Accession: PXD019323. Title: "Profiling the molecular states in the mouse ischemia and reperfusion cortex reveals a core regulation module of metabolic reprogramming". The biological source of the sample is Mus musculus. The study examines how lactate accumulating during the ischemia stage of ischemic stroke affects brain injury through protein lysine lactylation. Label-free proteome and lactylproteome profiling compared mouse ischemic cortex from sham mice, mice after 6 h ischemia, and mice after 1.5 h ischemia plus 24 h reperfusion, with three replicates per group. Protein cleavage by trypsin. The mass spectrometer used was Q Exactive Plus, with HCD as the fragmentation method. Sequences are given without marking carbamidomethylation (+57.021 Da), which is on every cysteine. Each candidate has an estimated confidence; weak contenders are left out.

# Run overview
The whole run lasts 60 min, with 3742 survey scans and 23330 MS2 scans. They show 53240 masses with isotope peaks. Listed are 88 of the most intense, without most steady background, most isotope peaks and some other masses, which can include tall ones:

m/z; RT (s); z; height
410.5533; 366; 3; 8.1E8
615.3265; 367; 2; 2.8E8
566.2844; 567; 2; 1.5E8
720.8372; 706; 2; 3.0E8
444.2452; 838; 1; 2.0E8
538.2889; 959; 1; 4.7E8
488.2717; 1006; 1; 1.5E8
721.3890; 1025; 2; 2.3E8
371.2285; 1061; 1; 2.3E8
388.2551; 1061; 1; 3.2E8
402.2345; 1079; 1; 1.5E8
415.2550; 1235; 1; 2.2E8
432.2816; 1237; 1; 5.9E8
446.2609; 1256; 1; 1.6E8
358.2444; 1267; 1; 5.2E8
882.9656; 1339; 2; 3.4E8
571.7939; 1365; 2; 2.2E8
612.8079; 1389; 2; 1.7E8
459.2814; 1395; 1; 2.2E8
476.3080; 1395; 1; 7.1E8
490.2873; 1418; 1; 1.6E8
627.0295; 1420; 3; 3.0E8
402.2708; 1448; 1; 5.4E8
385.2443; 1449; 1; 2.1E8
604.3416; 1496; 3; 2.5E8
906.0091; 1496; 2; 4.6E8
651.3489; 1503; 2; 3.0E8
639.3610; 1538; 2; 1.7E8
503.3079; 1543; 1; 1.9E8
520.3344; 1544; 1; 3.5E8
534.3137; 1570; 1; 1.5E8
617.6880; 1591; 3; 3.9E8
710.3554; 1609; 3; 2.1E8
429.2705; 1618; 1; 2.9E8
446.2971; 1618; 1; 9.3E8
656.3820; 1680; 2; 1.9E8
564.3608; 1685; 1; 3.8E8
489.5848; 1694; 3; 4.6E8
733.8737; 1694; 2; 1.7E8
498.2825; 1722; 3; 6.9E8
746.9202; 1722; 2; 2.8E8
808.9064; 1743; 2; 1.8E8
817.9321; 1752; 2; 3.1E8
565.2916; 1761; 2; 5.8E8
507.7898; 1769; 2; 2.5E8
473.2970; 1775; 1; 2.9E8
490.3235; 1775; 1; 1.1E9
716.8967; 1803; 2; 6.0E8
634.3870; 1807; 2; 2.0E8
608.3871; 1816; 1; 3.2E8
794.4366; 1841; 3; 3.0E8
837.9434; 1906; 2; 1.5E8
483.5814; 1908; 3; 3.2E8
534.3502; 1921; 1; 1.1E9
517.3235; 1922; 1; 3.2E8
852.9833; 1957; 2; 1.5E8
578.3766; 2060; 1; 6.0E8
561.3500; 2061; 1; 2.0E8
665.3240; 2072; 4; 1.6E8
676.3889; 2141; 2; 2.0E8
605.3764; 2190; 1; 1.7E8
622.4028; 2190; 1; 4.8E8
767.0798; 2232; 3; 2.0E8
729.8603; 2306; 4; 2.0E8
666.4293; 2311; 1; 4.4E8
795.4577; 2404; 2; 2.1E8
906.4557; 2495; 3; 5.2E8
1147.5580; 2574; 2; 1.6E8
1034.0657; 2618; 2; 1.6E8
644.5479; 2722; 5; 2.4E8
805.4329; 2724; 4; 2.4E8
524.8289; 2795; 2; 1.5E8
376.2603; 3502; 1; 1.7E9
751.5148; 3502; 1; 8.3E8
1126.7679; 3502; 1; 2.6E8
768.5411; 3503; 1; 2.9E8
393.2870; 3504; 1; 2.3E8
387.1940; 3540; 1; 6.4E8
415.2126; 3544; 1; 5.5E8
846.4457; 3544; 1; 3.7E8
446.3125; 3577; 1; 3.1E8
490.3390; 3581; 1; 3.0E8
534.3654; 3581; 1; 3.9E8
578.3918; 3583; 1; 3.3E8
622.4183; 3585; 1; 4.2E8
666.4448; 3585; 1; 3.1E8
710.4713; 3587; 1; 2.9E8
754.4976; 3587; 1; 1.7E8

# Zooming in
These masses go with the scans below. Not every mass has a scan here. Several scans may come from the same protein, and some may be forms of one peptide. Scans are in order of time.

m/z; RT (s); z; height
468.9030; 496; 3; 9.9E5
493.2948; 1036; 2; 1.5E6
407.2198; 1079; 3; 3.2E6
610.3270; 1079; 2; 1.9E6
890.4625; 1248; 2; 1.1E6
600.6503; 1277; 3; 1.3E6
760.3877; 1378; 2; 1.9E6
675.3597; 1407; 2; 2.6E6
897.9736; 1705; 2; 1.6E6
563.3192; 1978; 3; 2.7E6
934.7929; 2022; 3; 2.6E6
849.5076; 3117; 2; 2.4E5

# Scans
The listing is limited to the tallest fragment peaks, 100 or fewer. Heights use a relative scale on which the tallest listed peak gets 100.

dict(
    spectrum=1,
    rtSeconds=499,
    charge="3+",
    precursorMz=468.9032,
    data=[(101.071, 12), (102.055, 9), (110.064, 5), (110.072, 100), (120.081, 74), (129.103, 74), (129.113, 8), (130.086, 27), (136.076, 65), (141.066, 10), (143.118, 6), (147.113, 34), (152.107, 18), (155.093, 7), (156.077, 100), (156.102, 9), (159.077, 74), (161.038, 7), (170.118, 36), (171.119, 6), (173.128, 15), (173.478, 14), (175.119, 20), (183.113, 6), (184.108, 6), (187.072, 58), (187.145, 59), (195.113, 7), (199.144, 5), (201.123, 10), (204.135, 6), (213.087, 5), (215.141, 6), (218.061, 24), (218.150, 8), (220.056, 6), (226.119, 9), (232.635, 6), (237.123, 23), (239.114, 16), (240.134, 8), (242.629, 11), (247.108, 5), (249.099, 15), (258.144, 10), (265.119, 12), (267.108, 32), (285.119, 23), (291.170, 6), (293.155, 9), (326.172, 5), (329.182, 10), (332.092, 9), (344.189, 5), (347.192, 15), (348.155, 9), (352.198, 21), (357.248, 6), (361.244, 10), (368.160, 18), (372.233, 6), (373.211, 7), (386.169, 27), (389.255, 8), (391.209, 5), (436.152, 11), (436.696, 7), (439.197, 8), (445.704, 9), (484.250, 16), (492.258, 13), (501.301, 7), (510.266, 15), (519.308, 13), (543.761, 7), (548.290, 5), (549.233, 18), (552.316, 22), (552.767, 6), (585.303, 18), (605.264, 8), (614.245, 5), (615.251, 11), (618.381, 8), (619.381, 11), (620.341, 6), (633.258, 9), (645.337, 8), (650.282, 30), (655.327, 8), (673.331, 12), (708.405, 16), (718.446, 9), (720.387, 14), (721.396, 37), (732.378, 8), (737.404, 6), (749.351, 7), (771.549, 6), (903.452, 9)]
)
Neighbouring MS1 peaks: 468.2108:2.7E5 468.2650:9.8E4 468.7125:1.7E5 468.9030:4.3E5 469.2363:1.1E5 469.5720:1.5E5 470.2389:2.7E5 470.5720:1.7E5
Peak assignments: 147.11: y1, 218.15: y2, 347.19: y3, 484.25: y4, 242.63: y4++, 585.30: y5, 293.16: y5++, 732.38: y6, 352.20: b2, 510.27: b4, 673.33: b5, 129.10: y1-H2O, 130.09: y1-NH3, 201.12: y2-NH3, 329.18: y3-H2O, 391.21: b3-H2O, 492.26: b4-H2O, 655.33: b5-H2O, 903.45: b7-H2O, 645.34: a5, 368.16: internal THE, 373.21: internal K(hib)GT, 439.20: internal THEA, 102.06: immonium E, 110.07: immonium H, 120.08: immonium F, 136.08: immonium Y
Proposed sequence: HK(hib)GTYFTHEAK
Assignment confidence: 0.90
From: Cell adhesion molecule 1 (Cadm1, Q8R5M8)

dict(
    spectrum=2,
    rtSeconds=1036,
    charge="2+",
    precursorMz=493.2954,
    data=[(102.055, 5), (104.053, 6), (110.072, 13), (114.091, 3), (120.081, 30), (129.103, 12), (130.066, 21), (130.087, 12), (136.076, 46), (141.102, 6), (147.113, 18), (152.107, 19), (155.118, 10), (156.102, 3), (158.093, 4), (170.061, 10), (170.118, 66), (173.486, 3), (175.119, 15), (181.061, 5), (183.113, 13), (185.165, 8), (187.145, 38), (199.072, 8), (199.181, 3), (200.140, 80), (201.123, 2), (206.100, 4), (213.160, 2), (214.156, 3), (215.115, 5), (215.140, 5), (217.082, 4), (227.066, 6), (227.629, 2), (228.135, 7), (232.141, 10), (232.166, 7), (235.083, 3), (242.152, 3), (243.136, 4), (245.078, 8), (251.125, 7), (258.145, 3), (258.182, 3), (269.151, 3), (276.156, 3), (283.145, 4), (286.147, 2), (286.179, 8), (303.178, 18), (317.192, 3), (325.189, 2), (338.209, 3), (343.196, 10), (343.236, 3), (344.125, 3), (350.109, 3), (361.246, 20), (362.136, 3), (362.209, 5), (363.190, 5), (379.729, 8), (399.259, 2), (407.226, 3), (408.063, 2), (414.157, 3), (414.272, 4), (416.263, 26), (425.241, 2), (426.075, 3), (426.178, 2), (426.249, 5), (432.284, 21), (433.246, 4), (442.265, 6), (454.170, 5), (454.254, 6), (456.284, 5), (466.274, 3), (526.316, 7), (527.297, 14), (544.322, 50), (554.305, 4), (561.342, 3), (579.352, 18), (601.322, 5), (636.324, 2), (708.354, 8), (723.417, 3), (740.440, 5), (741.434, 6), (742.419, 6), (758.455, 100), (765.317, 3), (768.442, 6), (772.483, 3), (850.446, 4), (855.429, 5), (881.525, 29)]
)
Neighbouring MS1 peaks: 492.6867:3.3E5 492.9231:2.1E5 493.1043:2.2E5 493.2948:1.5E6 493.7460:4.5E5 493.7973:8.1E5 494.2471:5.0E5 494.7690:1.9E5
Peak assignments: 175.12: y1, 232.14: y2, 303.18: y3, 416.26: y4, 544.32: y5, 758.46: y6, 379.73: y6++, 228.14: b2, 442.27: b3, 158.09: y1-NH3, 215.12: y2-NH3, 527.30: y5-NH3, 741.43: y6-NH3, 425.24: b3-NH3, 200.14: a2, 414.27: a3, 242.15: internal LAG, 456.28: internal IK(hib)Q
Proposed sequence: NIK(hib)QLAGR
Assignment confidence: 0.90
From: Spectrin beta chain, erythrocytic (Sptb, P15508)

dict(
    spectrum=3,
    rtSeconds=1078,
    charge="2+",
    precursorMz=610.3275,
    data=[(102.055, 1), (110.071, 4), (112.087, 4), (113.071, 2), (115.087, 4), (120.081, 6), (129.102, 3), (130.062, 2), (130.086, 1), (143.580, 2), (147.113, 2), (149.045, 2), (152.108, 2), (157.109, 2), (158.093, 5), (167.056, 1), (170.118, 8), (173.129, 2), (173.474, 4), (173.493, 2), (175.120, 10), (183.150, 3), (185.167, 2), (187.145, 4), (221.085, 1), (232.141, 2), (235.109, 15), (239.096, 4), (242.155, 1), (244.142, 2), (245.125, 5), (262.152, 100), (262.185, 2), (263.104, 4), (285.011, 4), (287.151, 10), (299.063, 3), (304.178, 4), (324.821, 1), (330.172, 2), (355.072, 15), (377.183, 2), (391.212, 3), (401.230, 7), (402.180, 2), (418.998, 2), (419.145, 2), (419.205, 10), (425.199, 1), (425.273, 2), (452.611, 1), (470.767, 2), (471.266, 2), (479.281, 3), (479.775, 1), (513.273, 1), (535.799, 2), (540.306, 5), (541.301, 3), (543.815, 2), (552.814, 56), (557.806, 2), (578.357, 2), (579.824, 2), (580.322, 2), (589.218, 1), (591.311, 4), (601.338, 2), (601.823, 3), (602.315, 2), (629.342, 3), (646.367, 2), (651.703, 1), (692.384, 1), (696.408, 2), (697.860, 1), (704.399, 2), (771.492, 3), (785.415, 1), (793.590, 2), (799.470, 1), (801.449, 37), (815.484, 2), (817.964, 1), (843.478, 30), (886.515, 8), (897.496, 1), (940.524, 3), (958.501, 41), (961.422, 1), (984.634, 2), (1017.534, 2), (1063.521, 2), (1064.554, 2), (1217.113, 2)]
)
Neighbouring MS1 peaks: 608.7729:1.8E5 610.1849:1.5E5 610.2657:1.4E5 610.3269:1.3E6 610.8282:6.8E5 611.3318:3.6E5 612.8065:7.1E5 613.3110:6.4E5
Peak assignments: 175.12: y1, 262.15: y2, 377.18: y3, 591.31: y4, 704.40: y5, 801.45: y6, 401.23: y6++, 479.28: y7++, 552.81: y8++, 263.10: b2, 419.21: b3, 629.34: b5, 843.48: b6, 958.50: b7, 157.11: y1-H2O, 158.09: y1-NH3, 244.14: y2-H2O, 245.13: y2-NH3, 287.15: y4-H2O++, 940.52: y7-NH3, 470.77: y7-NH3++, 543.82: y8-H2O++, 402.18: b3-NH3, 235.11: a2, 391.21: a3, 815.48: a6, 304.18: internal FR, 540.31: internal PLK(hib)D, 112.09: immonium R-NH3, 120.08: immonium F, 471.27: y7-NH3++ iso1
Proposed sequence: DFRPLK(hib)DSR
Assignment confidence: 0.90
From: Cell adhesion molecule 1 (Cadm1, Q8R5M8)

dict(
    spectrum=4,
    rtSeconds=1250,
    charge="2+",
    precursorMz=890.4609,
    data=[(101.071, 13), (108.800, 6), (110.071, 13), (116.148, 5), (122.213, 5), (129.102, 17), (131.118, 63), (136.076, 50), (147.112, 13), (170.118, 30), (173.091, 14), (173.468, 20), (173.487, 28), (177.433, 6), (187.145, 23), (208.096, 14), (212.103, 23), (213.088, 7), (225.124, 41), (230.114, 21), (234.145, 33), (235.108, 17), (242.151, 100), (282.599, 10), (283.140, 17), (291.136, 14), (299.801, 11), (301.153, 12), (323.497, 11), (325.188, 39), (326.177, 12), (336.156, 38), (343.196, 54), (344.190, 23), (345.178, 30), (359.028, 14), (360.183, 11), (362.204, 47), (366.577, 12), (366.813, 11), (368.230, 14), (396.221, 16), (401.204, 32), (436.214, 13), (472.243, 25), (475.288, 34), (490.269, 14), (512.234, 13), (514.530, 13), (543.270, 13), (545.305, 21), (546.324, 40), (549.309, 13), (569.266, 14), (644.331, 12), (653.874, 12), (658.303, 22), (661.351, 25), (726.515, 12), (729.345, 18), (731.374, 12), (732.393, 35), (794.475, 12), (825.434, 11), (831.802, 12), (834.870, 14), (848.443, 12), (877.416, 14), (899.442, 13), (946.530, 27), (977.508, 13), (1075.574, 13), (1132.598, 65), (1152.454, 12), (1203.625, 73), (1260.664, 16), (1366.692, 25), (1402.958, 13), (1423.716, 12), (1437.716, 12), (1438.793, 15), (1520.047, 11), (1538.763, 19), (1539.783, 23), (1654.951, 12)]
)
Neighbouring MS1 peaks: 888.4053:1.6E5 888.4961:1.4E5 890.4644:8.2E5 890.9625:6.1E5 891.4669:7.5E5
Peak assignments: 147.11: y1, 234.15: y2, 362.20: y3, 475.29: y4, 546.32: y5, 661.35: y6, 732.39: y7, 946.53: y8, 1075.57: y9, 1132.60: y10, 1203.63: y11, 1366.69: y12, 1437.72: y13, 1538.76: y14, 242.15: b2, 343.20: b3, 129.10: y1-H2O, 344.19: y3-H2O, 345.18: y3-NH3, 644.33: y6-NH3, 225.12: b2-NH3, 325.19: b3-H2O, 326.18: b3-NH3, 396.22: b4-H2O, 173.09: internal TA, 212.10: internal QT-H2O, 230.11: internal QT, 235.11: internal AY, 283.14: internal QTA-H2O, 301.15: internal QTA, 336.16: internal TAY, 401.20: internal GEK(hib), 472.24: internal AGEK(hib), 101.07: immonium Q, 136.08: immonium Y
Proposed sequence: LQTAYAGEK(hib)ADAIQSK
Assignment confidence: 0.90
From: Spectrin beta chain, erythrocytic (Sptb, P15508)

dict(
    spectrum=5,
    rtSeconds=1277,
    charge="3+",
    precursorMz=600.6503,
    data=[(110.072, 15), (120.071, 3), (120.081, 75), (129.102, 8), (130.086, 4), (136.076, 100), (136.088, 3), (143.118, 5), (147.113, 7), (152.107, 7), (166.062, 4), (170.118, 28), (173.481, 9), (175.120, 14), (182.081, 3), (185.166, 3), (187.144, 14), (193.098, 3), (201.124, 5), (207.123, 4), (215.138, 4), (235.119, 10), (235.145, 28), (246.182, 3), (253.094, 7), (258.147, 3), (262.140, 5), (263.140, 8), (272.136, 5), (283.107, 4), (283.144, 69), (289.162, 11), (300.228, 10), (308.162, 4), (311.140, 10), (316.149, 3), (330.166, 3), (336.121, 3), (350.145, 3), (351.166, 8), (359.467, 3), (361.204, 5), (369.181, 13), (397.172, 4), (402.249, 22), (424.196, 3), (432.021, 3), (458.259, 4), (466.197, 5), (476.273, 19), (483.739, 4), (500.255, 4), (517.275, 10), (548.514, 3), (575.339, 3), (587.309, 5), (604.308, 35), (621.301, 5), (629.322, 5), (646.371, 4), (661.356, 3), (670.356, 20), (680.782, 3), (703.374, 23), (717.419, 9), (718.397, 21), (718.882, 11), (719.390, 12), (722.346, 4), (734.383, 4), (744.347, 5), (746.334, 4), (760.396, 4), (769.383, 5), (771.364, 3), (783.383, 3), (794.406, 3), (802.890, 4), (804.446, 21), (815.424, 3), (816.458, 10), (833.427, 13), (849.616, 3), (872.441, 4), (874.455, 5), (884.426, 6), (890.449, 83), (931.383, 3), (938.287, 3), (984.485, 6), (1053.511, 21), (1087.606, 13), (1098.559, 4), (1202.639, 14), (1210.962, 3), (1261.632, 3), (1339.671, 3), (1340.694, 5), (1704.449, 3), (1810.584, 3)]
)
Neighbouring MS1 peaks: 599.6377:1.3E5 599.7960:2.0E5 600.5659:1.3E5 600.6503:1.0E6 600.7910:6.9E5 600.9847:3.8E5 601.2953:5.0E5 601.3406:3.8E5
Peak assignments: 175.12: y1, 289.16: y2, 402.25: y3, 517.28: y4, 604.31: y5, 703.37: y6, 816.46: y7, 1087.61: y9, 1202.64: y10, 670.36: y11++, 718.88: y12++, 263.14: b2, 984.49: b8, 272.14: y2-NH3, 500.26: y4-NH3, 661.36: y11-H2O++, 760.40: y13-H2O++, 483.74: b8-H2O++, 235.15: a2, 316.15: internal SDI, 350.15: internal PHD, 621.30: internal PHDGK(hib), 734.38: internal PHDGK(hib)L, 110.07: immonium H, 136.08: immonium Y, 719.39: y12++ iso1
Proposed sequence: VYTPHDGK(hib)LVSDINR
Assignment confidence: 0.90
From: Spectrin beta chain, erythrocytic (Sptb, P15508)

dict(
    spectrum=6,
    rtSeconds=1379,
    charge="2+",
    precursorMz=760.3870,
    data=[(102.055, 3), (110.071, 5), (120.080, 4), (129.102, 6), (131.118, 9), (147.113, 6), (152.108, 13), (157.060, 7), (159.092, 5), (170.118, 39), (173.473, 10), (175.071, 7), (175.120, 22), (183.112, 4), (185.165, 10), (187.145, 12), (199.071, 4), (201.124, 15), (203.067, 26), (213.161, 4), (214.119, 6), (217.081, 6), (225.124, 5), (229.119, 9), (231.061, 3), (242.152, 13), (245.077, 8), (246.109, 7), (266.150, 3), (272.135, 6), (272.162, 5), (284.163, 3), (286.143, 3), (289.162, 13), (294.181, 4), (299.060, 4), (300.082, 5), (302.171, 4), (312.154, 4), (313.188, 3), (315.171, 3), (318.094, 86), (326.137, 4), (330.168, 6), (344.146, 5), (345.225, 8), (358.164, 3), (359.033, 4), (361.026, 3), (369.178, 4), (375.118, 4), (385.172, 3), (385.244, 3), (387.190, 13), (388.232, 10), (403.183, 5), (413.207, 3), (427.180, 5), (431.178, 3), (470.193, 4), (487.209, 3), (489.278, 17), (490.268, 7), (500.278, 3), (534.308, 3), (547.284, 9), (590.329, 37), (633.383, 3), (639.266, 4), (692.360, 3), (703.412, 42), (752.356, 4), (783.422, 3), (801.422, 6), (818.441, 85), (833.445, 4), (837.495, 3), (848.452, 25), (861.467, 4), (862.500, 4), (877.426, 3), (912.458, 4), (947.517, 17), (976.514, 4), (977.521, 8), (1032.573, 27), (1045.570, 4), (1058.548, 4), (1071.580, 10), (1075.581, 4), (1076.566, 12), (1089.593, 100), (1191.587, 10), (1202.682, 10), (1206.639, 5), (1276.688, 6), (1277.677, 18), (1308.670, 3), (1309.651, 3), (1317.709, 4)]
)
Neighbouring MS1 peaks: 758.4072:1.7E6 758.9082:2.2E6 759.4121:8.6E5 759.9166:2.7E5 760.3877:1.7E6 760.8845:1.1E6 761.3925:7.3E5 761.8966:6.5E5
Peak assignments: 175.12: y1, 289.16: y2, 388.23: y3, 489.28: y4, 590.33: y5, 703.41: y6, 818.44: y7, 1032.57: y8, 1089.59: y9, 1202.68: y10, 1317.71: y11, 203.07: b2, 318.09: b3, 431.18: b4, 272.14: y2-NH3, 1071.58: y9-H2O, 300.08: b3-H2O, 470.19: b5-H2O, 175.07: a2, 403.18: a4, 183.11: internal TV-H2O, 201.12: internal TV, 214.12: internal VN, 229.12: internal DL, 231.06: internal DD, 272.16: internal GK(hib), 284.16: internal TTV-H2O, 286.14: internal DLG, 302.17: internal TTV, 330.17: internal K(hib)D, 344.15: internal DDL, 385.24: internal LGK(hib), 387.19: internal GK(hib)D
Proposed sequence: SDDLGK(hib)DLTTVNR
Assignment confidence: 0.90
From: Spectrin beta chain, erythrocytic (Sptb, P15508)

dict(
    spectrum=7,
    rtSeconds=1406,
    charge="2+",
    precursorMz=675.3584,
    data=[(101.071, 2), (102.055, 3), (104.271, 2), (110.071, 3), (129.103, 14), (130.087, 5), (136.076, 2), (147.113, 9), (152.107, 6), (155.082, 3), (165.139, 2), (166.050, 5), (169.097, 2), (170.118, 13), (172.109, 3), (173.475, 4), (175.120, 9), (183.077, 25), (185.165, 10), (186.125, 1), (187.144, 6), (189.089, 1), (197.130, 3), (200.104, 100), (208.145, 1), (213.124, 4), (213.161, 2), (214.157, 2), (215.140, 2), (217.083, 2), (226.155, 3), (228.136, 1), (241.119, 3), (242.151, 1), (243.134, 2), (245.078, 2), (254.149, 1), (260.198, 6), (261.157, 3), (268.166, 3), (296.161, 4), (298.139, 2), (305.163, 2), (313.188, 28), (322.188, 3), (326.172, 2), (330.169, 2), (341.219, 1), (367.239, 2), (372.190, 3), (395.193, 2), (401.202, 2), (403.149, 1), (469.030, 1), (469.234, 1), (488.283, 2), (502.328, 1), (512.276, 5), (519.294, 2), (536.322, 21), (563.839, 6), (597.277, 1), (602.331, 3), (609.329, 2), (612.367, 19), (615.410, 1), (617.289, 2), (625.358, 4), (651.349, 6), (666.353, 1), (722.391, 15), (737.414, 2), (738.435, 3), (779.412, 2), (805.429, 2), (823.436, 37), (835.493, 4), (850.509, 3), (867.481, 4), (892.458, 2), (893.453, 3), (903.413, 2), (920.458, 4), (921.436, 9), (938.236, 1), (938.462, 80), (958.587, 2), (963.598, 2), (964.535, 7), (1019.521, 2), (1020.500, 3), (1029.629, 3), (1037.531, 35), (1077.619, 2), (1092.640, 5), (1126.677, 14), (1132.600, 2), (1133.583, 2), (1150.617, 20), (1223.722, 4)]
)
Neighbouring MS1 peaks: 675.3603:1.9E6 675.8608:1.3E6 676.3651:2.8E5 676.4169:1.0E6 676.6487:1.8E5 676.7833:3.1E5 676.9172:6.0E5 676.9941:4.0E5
Peak assignments: 175.12: y1, 322.19: y2, 536.32: y3, 651.35: y4, 722.39: y5, 823.44: y6, 938.46: y7, 1037.53: y8, 1150.62: y9, 200.10: b2, 313.19: b3, 305.16: y2-NH3, 519.29: y3-NH3, 805.43: y6-H2O, 920.46: y7-H2O, 921.44: y7-NH3, 1019.52: y8-H2O, 1020.50: y8-NH3, 1132.60: y9-H2O, 1133.58: y9-NH3, 183.08: b2-NH3, 296.16: b3-NH3, 172.11: a2, 666.35: p-H2O++, 185.17: internal LV-CO, 189.09: internal DT-CO, 213.16: internal LV, 214.16: internal QL-CO, 217.08: internal DT, 242.15: internal QL, 330.17: internal DK(hib), 341.22: internal QLV, 401.20: internal ADK(hib), 403.15: internal DTAD, 101.07: immonium Q
Proposed sequence: AQLVDTADK(hib)FR
Assignment confidence: 0.90
From: Spectrin beta chain, erythrocytic (Sptb, P15508)

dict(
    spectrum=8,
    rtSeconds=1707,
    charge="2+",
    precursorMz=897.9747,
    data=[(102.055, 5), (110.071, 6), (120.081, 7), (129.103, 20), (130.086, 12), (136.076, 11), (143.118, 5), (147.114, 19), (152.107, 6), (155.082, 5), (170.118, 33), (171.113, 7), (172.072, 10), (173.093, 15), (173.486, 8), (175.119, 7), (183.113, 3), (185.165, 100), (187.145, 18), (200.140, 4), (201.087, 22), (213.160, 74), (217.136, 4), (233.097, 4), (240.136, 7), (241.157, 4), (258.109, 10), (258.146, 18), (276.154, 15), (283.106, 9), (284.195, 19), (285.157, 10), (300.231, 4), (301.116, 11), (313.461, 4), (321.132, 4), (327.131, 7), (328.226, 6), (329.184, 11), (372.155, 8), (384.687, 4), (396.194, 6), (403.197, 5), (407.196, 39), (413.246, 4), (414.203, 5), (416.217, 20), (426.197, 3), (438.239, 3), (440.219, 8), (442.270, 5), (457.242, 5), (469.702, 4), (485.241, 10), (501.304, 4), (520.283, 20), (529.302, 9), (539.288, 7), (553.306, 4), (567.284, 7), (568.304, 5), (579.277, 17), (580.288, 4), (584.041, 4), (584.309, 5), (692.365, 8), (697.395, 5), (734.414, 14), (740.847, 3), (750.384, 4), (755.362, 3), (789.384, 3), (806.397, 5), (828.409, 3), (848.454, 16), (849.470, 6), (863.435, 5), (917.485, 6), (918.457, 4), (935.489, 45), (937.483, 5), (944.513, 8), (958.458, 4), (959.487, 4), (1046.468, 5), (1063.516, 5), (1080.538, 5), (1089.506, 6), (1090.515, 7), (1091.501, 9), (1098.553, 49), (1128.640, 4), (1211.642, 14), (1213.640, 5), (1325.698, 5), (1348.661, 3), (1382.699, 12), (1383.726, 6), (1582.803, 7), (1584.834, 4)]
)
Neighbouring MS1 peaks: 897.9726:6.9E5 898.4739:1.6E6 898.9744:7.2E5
Peak assignments: 147.11: y1, 276.15: y2, 407.20: y3, 520.28: y4, 734.41: y5, 848.45: y6, 935.49: y7, 1098.55: y8, 1211.64: y9, 1325.70: y10, 1382.70: y11, 1582.80: y13, 213.16: b2, 284.20: b3, 413.25: b4, 584.31: b6, 697.40: b7, 129.10: y1-H2O, 130.09: y1-NH3, 258.15: y2-H2O, 917.49: y7-H2O, 918.46: y7-NH3, 1080.54: y8-H2O, 567.28: b6-NH3, 185.17: a2, 143.12: internal VA-CO, 171.11: internal VA, 172.07: internal GN, 173.09: internal AE-CO, 201.09: internal AE, 258.11: internal AEG, 283.11: internal EGN-H2O, 285.16: internal GNL, 300.23: internal K(hib)I-CO, 301.12: internal EGN, 328.23: internal K(hib)I, 329.18: internal NK(hib), 372.16: internal AEGN, 414.20: internal EGNL, 416.22: internal SNK(hib), 442.27: internal NK(hib)I, 529.30: internal SNK(hib)I, 579.28: internal YSNK(hib), 102.06: immonium E, 136.08: immonium Y
Proposed sequence: LVAEGNLYSNK(hib)IMEK
Assignment confidence: 0.90
From: Spectrin beta chain, erythrocytic (Sptb, P15508)

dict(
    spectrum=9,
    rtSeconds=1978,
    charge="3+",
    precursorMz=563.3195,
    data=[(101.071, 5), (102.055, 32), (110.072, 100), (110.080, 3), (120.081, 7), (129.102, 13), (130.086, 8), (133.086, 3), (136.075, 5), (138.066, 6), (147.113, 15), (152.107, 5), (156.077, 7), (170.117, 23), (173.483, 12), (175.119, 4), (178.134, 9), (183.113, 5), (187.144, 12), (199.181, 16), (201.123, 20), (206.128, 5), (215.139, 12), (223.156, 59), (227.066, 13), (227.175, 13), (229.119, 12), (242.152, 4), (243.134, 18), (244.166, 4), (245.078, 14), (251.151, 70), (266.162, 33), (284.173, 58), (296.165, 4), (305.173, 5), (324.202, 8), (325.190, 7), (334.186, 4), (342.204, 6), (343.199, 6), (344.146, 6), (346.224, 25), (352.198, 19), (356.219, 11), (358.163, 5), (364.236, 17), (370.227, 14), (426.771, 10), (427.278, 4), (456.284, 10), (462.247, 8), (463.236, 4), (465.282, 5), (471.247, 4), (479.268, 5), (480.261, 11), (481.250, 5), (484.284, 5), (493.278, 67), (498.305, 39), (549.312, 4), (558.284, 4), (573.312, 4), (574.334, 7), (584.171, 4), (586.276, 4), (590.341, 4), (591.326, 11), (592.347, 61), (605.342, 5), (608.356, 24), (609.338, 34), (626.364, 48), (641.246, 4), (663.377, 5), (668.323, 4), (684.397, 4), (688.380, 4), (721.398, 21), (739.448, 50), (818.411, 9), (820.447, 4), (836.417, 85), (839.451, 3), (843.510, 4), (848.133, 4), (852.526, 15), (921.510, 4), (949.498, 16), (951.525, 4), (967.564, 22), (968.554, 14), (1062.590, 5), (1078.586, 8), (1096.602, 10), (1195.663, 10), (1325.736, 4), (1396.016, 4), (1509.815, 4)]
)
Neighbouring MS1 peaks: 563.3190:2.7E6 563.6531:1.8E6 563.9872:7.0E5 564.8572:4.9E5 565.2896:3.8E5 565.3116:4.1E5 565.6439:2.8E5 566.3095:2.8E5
Peak assignments: 147.11: y1, 284.17: y2, 498.31: y3, 626.36: y4, 739.45: y5, 370.23: y5++, 852.53: y6, 426.77: y6++, 967.56: y7, 484.28: y7++, 1096.60: y8, 1195.66: y9, 251.15: b2, 364.24: b3, 493.28: b4, 592.35: b5, 836.42: b7, 949.50: b8, 1062.59: b9, 129.10: y1-H2O, 130.09: y1-NH3, 266.16: y2-H2O, 608.36: y4-H2O, 609.34: y4-NH3, 305.17: y4-NH3++, 1078.59: y8-H2O, 346.22: b3-H2O, 574.33: b5-H2O, 818.41: b7-H2O, 223.16: a2, 465.28: a4, 921.51: a8, 199.18: internal LL-CO, 201.12: internal EV-CO, 215.14: internal LE-CO, 227.07: internal ED-H2O, 227.18: internal LL, 229.12: internal EV, 242.15: internal LQ, 243.13: internal LE, 245.08: internal ED, 324.20: internal K(hib)H-CO, 342.20: internal LEV, 343.20: internal QK(hib), 344.15: internal VED, 352.20: internal K(hib)H, 356.22: internal LLE, 358.16: internal EVE, 456.28: internal LQK(hib), 471.25: internal LEVE, 480.26: internal QK(hib)H, 101.07: immonium Q, 102.06: immonium E, 110.07: immonium H
Proposed sequence: HLLEVEDLLQK(hib)HK
Assignment confidence: 0.90
From: Spectrin beta chain, erythrocytic (Sptb, P15508)

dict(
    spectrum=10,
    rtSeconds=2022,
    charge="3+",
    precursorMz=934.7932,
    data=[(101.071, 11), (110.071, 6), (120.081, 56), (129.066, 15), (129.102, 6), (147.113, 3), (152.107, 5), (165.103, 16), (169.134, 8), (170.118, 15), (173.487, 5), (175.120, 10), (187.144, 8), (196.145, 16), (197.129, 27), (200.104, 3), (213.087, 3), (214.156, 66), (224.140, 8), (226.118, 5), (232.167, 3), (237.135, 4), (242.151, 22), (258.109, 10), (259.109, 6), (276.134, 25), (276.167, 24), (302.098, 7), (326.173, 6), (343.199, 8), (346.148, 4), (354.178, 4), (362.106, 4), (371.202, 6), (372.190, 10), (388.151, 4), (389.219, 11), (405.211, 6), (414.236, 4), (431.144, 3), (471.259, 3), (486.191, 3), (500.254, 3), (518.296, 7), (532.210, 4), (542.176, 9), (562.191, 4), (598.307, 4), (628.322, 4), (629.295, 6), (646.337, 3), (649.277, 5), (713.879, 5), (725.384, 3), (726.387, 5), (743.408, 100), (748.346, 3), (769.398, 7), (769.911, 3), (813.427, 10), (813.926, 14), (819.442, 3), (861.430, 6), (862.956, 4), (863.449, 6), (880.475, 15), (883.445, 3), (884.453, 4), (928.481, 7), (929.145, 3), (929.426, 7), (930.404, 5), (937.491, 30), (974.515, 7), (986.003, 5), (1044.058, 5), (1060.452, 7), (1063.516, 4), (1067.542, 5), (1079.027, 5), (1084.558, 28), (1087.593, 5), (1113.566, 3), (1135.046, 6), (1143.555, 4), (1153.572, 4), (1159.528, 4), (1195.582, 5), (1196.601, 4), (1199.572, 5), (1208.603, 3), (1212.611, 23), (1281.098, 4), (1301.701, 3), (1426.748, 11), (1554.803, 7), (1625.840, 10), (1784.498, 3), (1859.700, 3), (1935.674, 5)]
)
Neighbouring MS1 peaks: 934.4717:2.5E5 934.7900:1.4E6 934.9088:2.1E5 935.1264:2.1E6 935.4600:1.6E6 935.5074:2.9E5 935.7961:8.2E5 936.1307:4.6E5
Peak assignments: 175.12: y1, 276.17: y2, 405.21: y3, 518.30: y4, 743.41: y6, 880.48: y7, 937.49: y8, 1084.56: y9, 1212.61: y10, 1426.75: y11, 713.88: y11++, 1554.80: y12, 1625.84: y13, 813.43: y13++, 862.96: y14++, 928.48: y15++, 986.00: y16++, 1143.56: y19++, 1281.10: y21++, 242.15: b2, 389.22: b3, 1199.57: b20++, 726.39: y6-NH3, 863.45: y7-NH3, 1067.54: y9-NH3, 1195.58: y10-NH3, 769.40: y12-NH3++, 1135.05: y19-NH3++, 224.14: b2-H2O, 372.19: b3-NH3, 500.25: b4-NH3, 629.30: b5-NH3, 1060.45: b9-H2O, 1159.53: b10-H2O, 101.07: a1, 214.16: a2, 200.10: internal AQ, 226.12: internal PQ, 258.11: internal QE, 276.13: internal FQ, 302.10: internal ADD, 343.20: internal QK(hib), 362.11: internal DDM, 414.24: internal AQK(hib), 431.14: internal EADD, 471.26: internal QK(hib)Q, 110.07: immonium H, 120.08: immonium F, 813.93: y13++ iso1
Proposed sequence: QIFQEADDMVAQK(hib)QFGHPQIETR
Assignment confidence: 0.90
From: Spectrin beta chain, erythrocytic (Sptb, P15508)

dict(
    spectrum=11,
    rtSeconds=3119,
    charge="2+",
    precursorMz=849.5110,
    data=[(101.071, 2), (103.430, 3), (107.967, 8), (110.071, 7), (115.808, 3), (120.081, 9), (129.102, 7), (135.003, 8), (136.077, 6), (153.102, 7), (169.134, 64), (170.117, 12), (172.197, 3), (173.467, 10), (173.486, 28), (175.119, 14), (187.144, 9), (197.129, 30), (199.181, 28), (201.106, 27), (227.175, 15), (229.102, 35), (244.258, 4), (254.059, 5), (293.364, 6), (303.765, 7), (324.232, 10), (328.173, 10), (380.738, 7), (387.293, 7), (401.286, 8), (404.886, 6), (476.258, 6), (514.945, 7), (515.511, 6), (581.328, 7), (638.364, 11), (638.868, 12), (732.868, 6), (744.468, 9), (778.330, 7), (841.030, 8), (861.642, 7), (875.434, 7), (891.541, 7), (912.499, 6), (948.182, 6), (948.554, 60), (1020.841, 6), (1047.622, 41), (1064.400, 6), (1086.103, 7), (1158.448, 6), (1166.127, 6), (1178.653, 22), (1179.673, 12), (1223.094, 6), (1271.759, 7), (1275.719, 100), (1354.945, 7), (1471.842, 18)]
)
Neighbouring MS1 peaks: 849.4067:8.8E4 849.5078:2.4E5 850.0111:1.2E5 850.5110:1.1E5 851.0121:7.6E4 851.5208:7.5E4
Peak assignments: 175.12: y1, 401.29: y3, 744.47: y5, 891.54: y6, 948.55: y7, 1047.62: y8, 1178.65: y9, 1275.72: y10, 638.36: y10++, 1471.84: y12, 227.18: b2, 324.23: b3, 581.33: y9-NH3++, 199.18: a2, 169.13: internal PV-CO, 197.13: internal PV, 201.11: internal PM-CO, 229.10: internal PM, 328.17: internal VPM, 120.08: immonium F, 638.87: y10++ iso1
Proposed sequence: LIPVPMVGFK(hib)ELLR
Assignment confidence: 0.90
From: Nuclear pore complex protein Nup54 (Nup54, Q8BTS4)

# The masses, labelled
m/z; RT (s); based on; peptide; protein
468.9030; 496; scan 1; HK(hib)GTYFTHEAK; Cadm1
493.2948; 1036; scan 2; NIK(hib)QLAGR; Sptb
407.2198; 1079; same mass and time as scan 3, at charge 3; DFRPLK(hib)DSR; Cadm1
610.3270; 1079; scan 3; DFRPLK(hib)DSR; Cadm1
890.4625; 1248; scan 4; LQTAYAGEK(hib)ADAIQSK; Sptb
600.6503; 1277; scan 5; VYTPHDGK(hib)LVSDINR; Sptb
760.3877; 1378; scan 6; SDDLGK(hib)DLTTVNR; Sptb
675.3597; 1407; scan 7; AQLVDTADK(hib)FR; Sptb
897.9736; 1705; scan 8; LVAEGNLYSNK(hib)IMEK; Sptb
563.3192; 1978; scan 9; HLLEVEDLLQK(hib)HK; Sptb
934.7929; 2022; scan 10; QIFQEADDMVAQK(hib)QFGHPQIETR; Sptb
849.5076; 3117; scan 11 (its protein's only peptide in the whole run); LIPVPMVGFK(hib)ELLR; Nup54 (rests on one peptide)

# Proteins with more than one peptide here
- Scans 1 and 3: 2 peptides of Cell adhesion molecule 1 (Cadm1, Q8R5M8). These scans cover residues 91-99 and 416-426 of its 456 residues.
- Scans 2, 4, 5, 6, 7, 8, 9 and 10: 8 peptides of Spectrin beta chain, erythrocytic (Sptb, P15508). These scans cover residues 380-394, 551-563, 687-709, 1226-1240, 1396-1408, 1631-1638, 1853-1868 and 1888-1898 of its 2128 residues.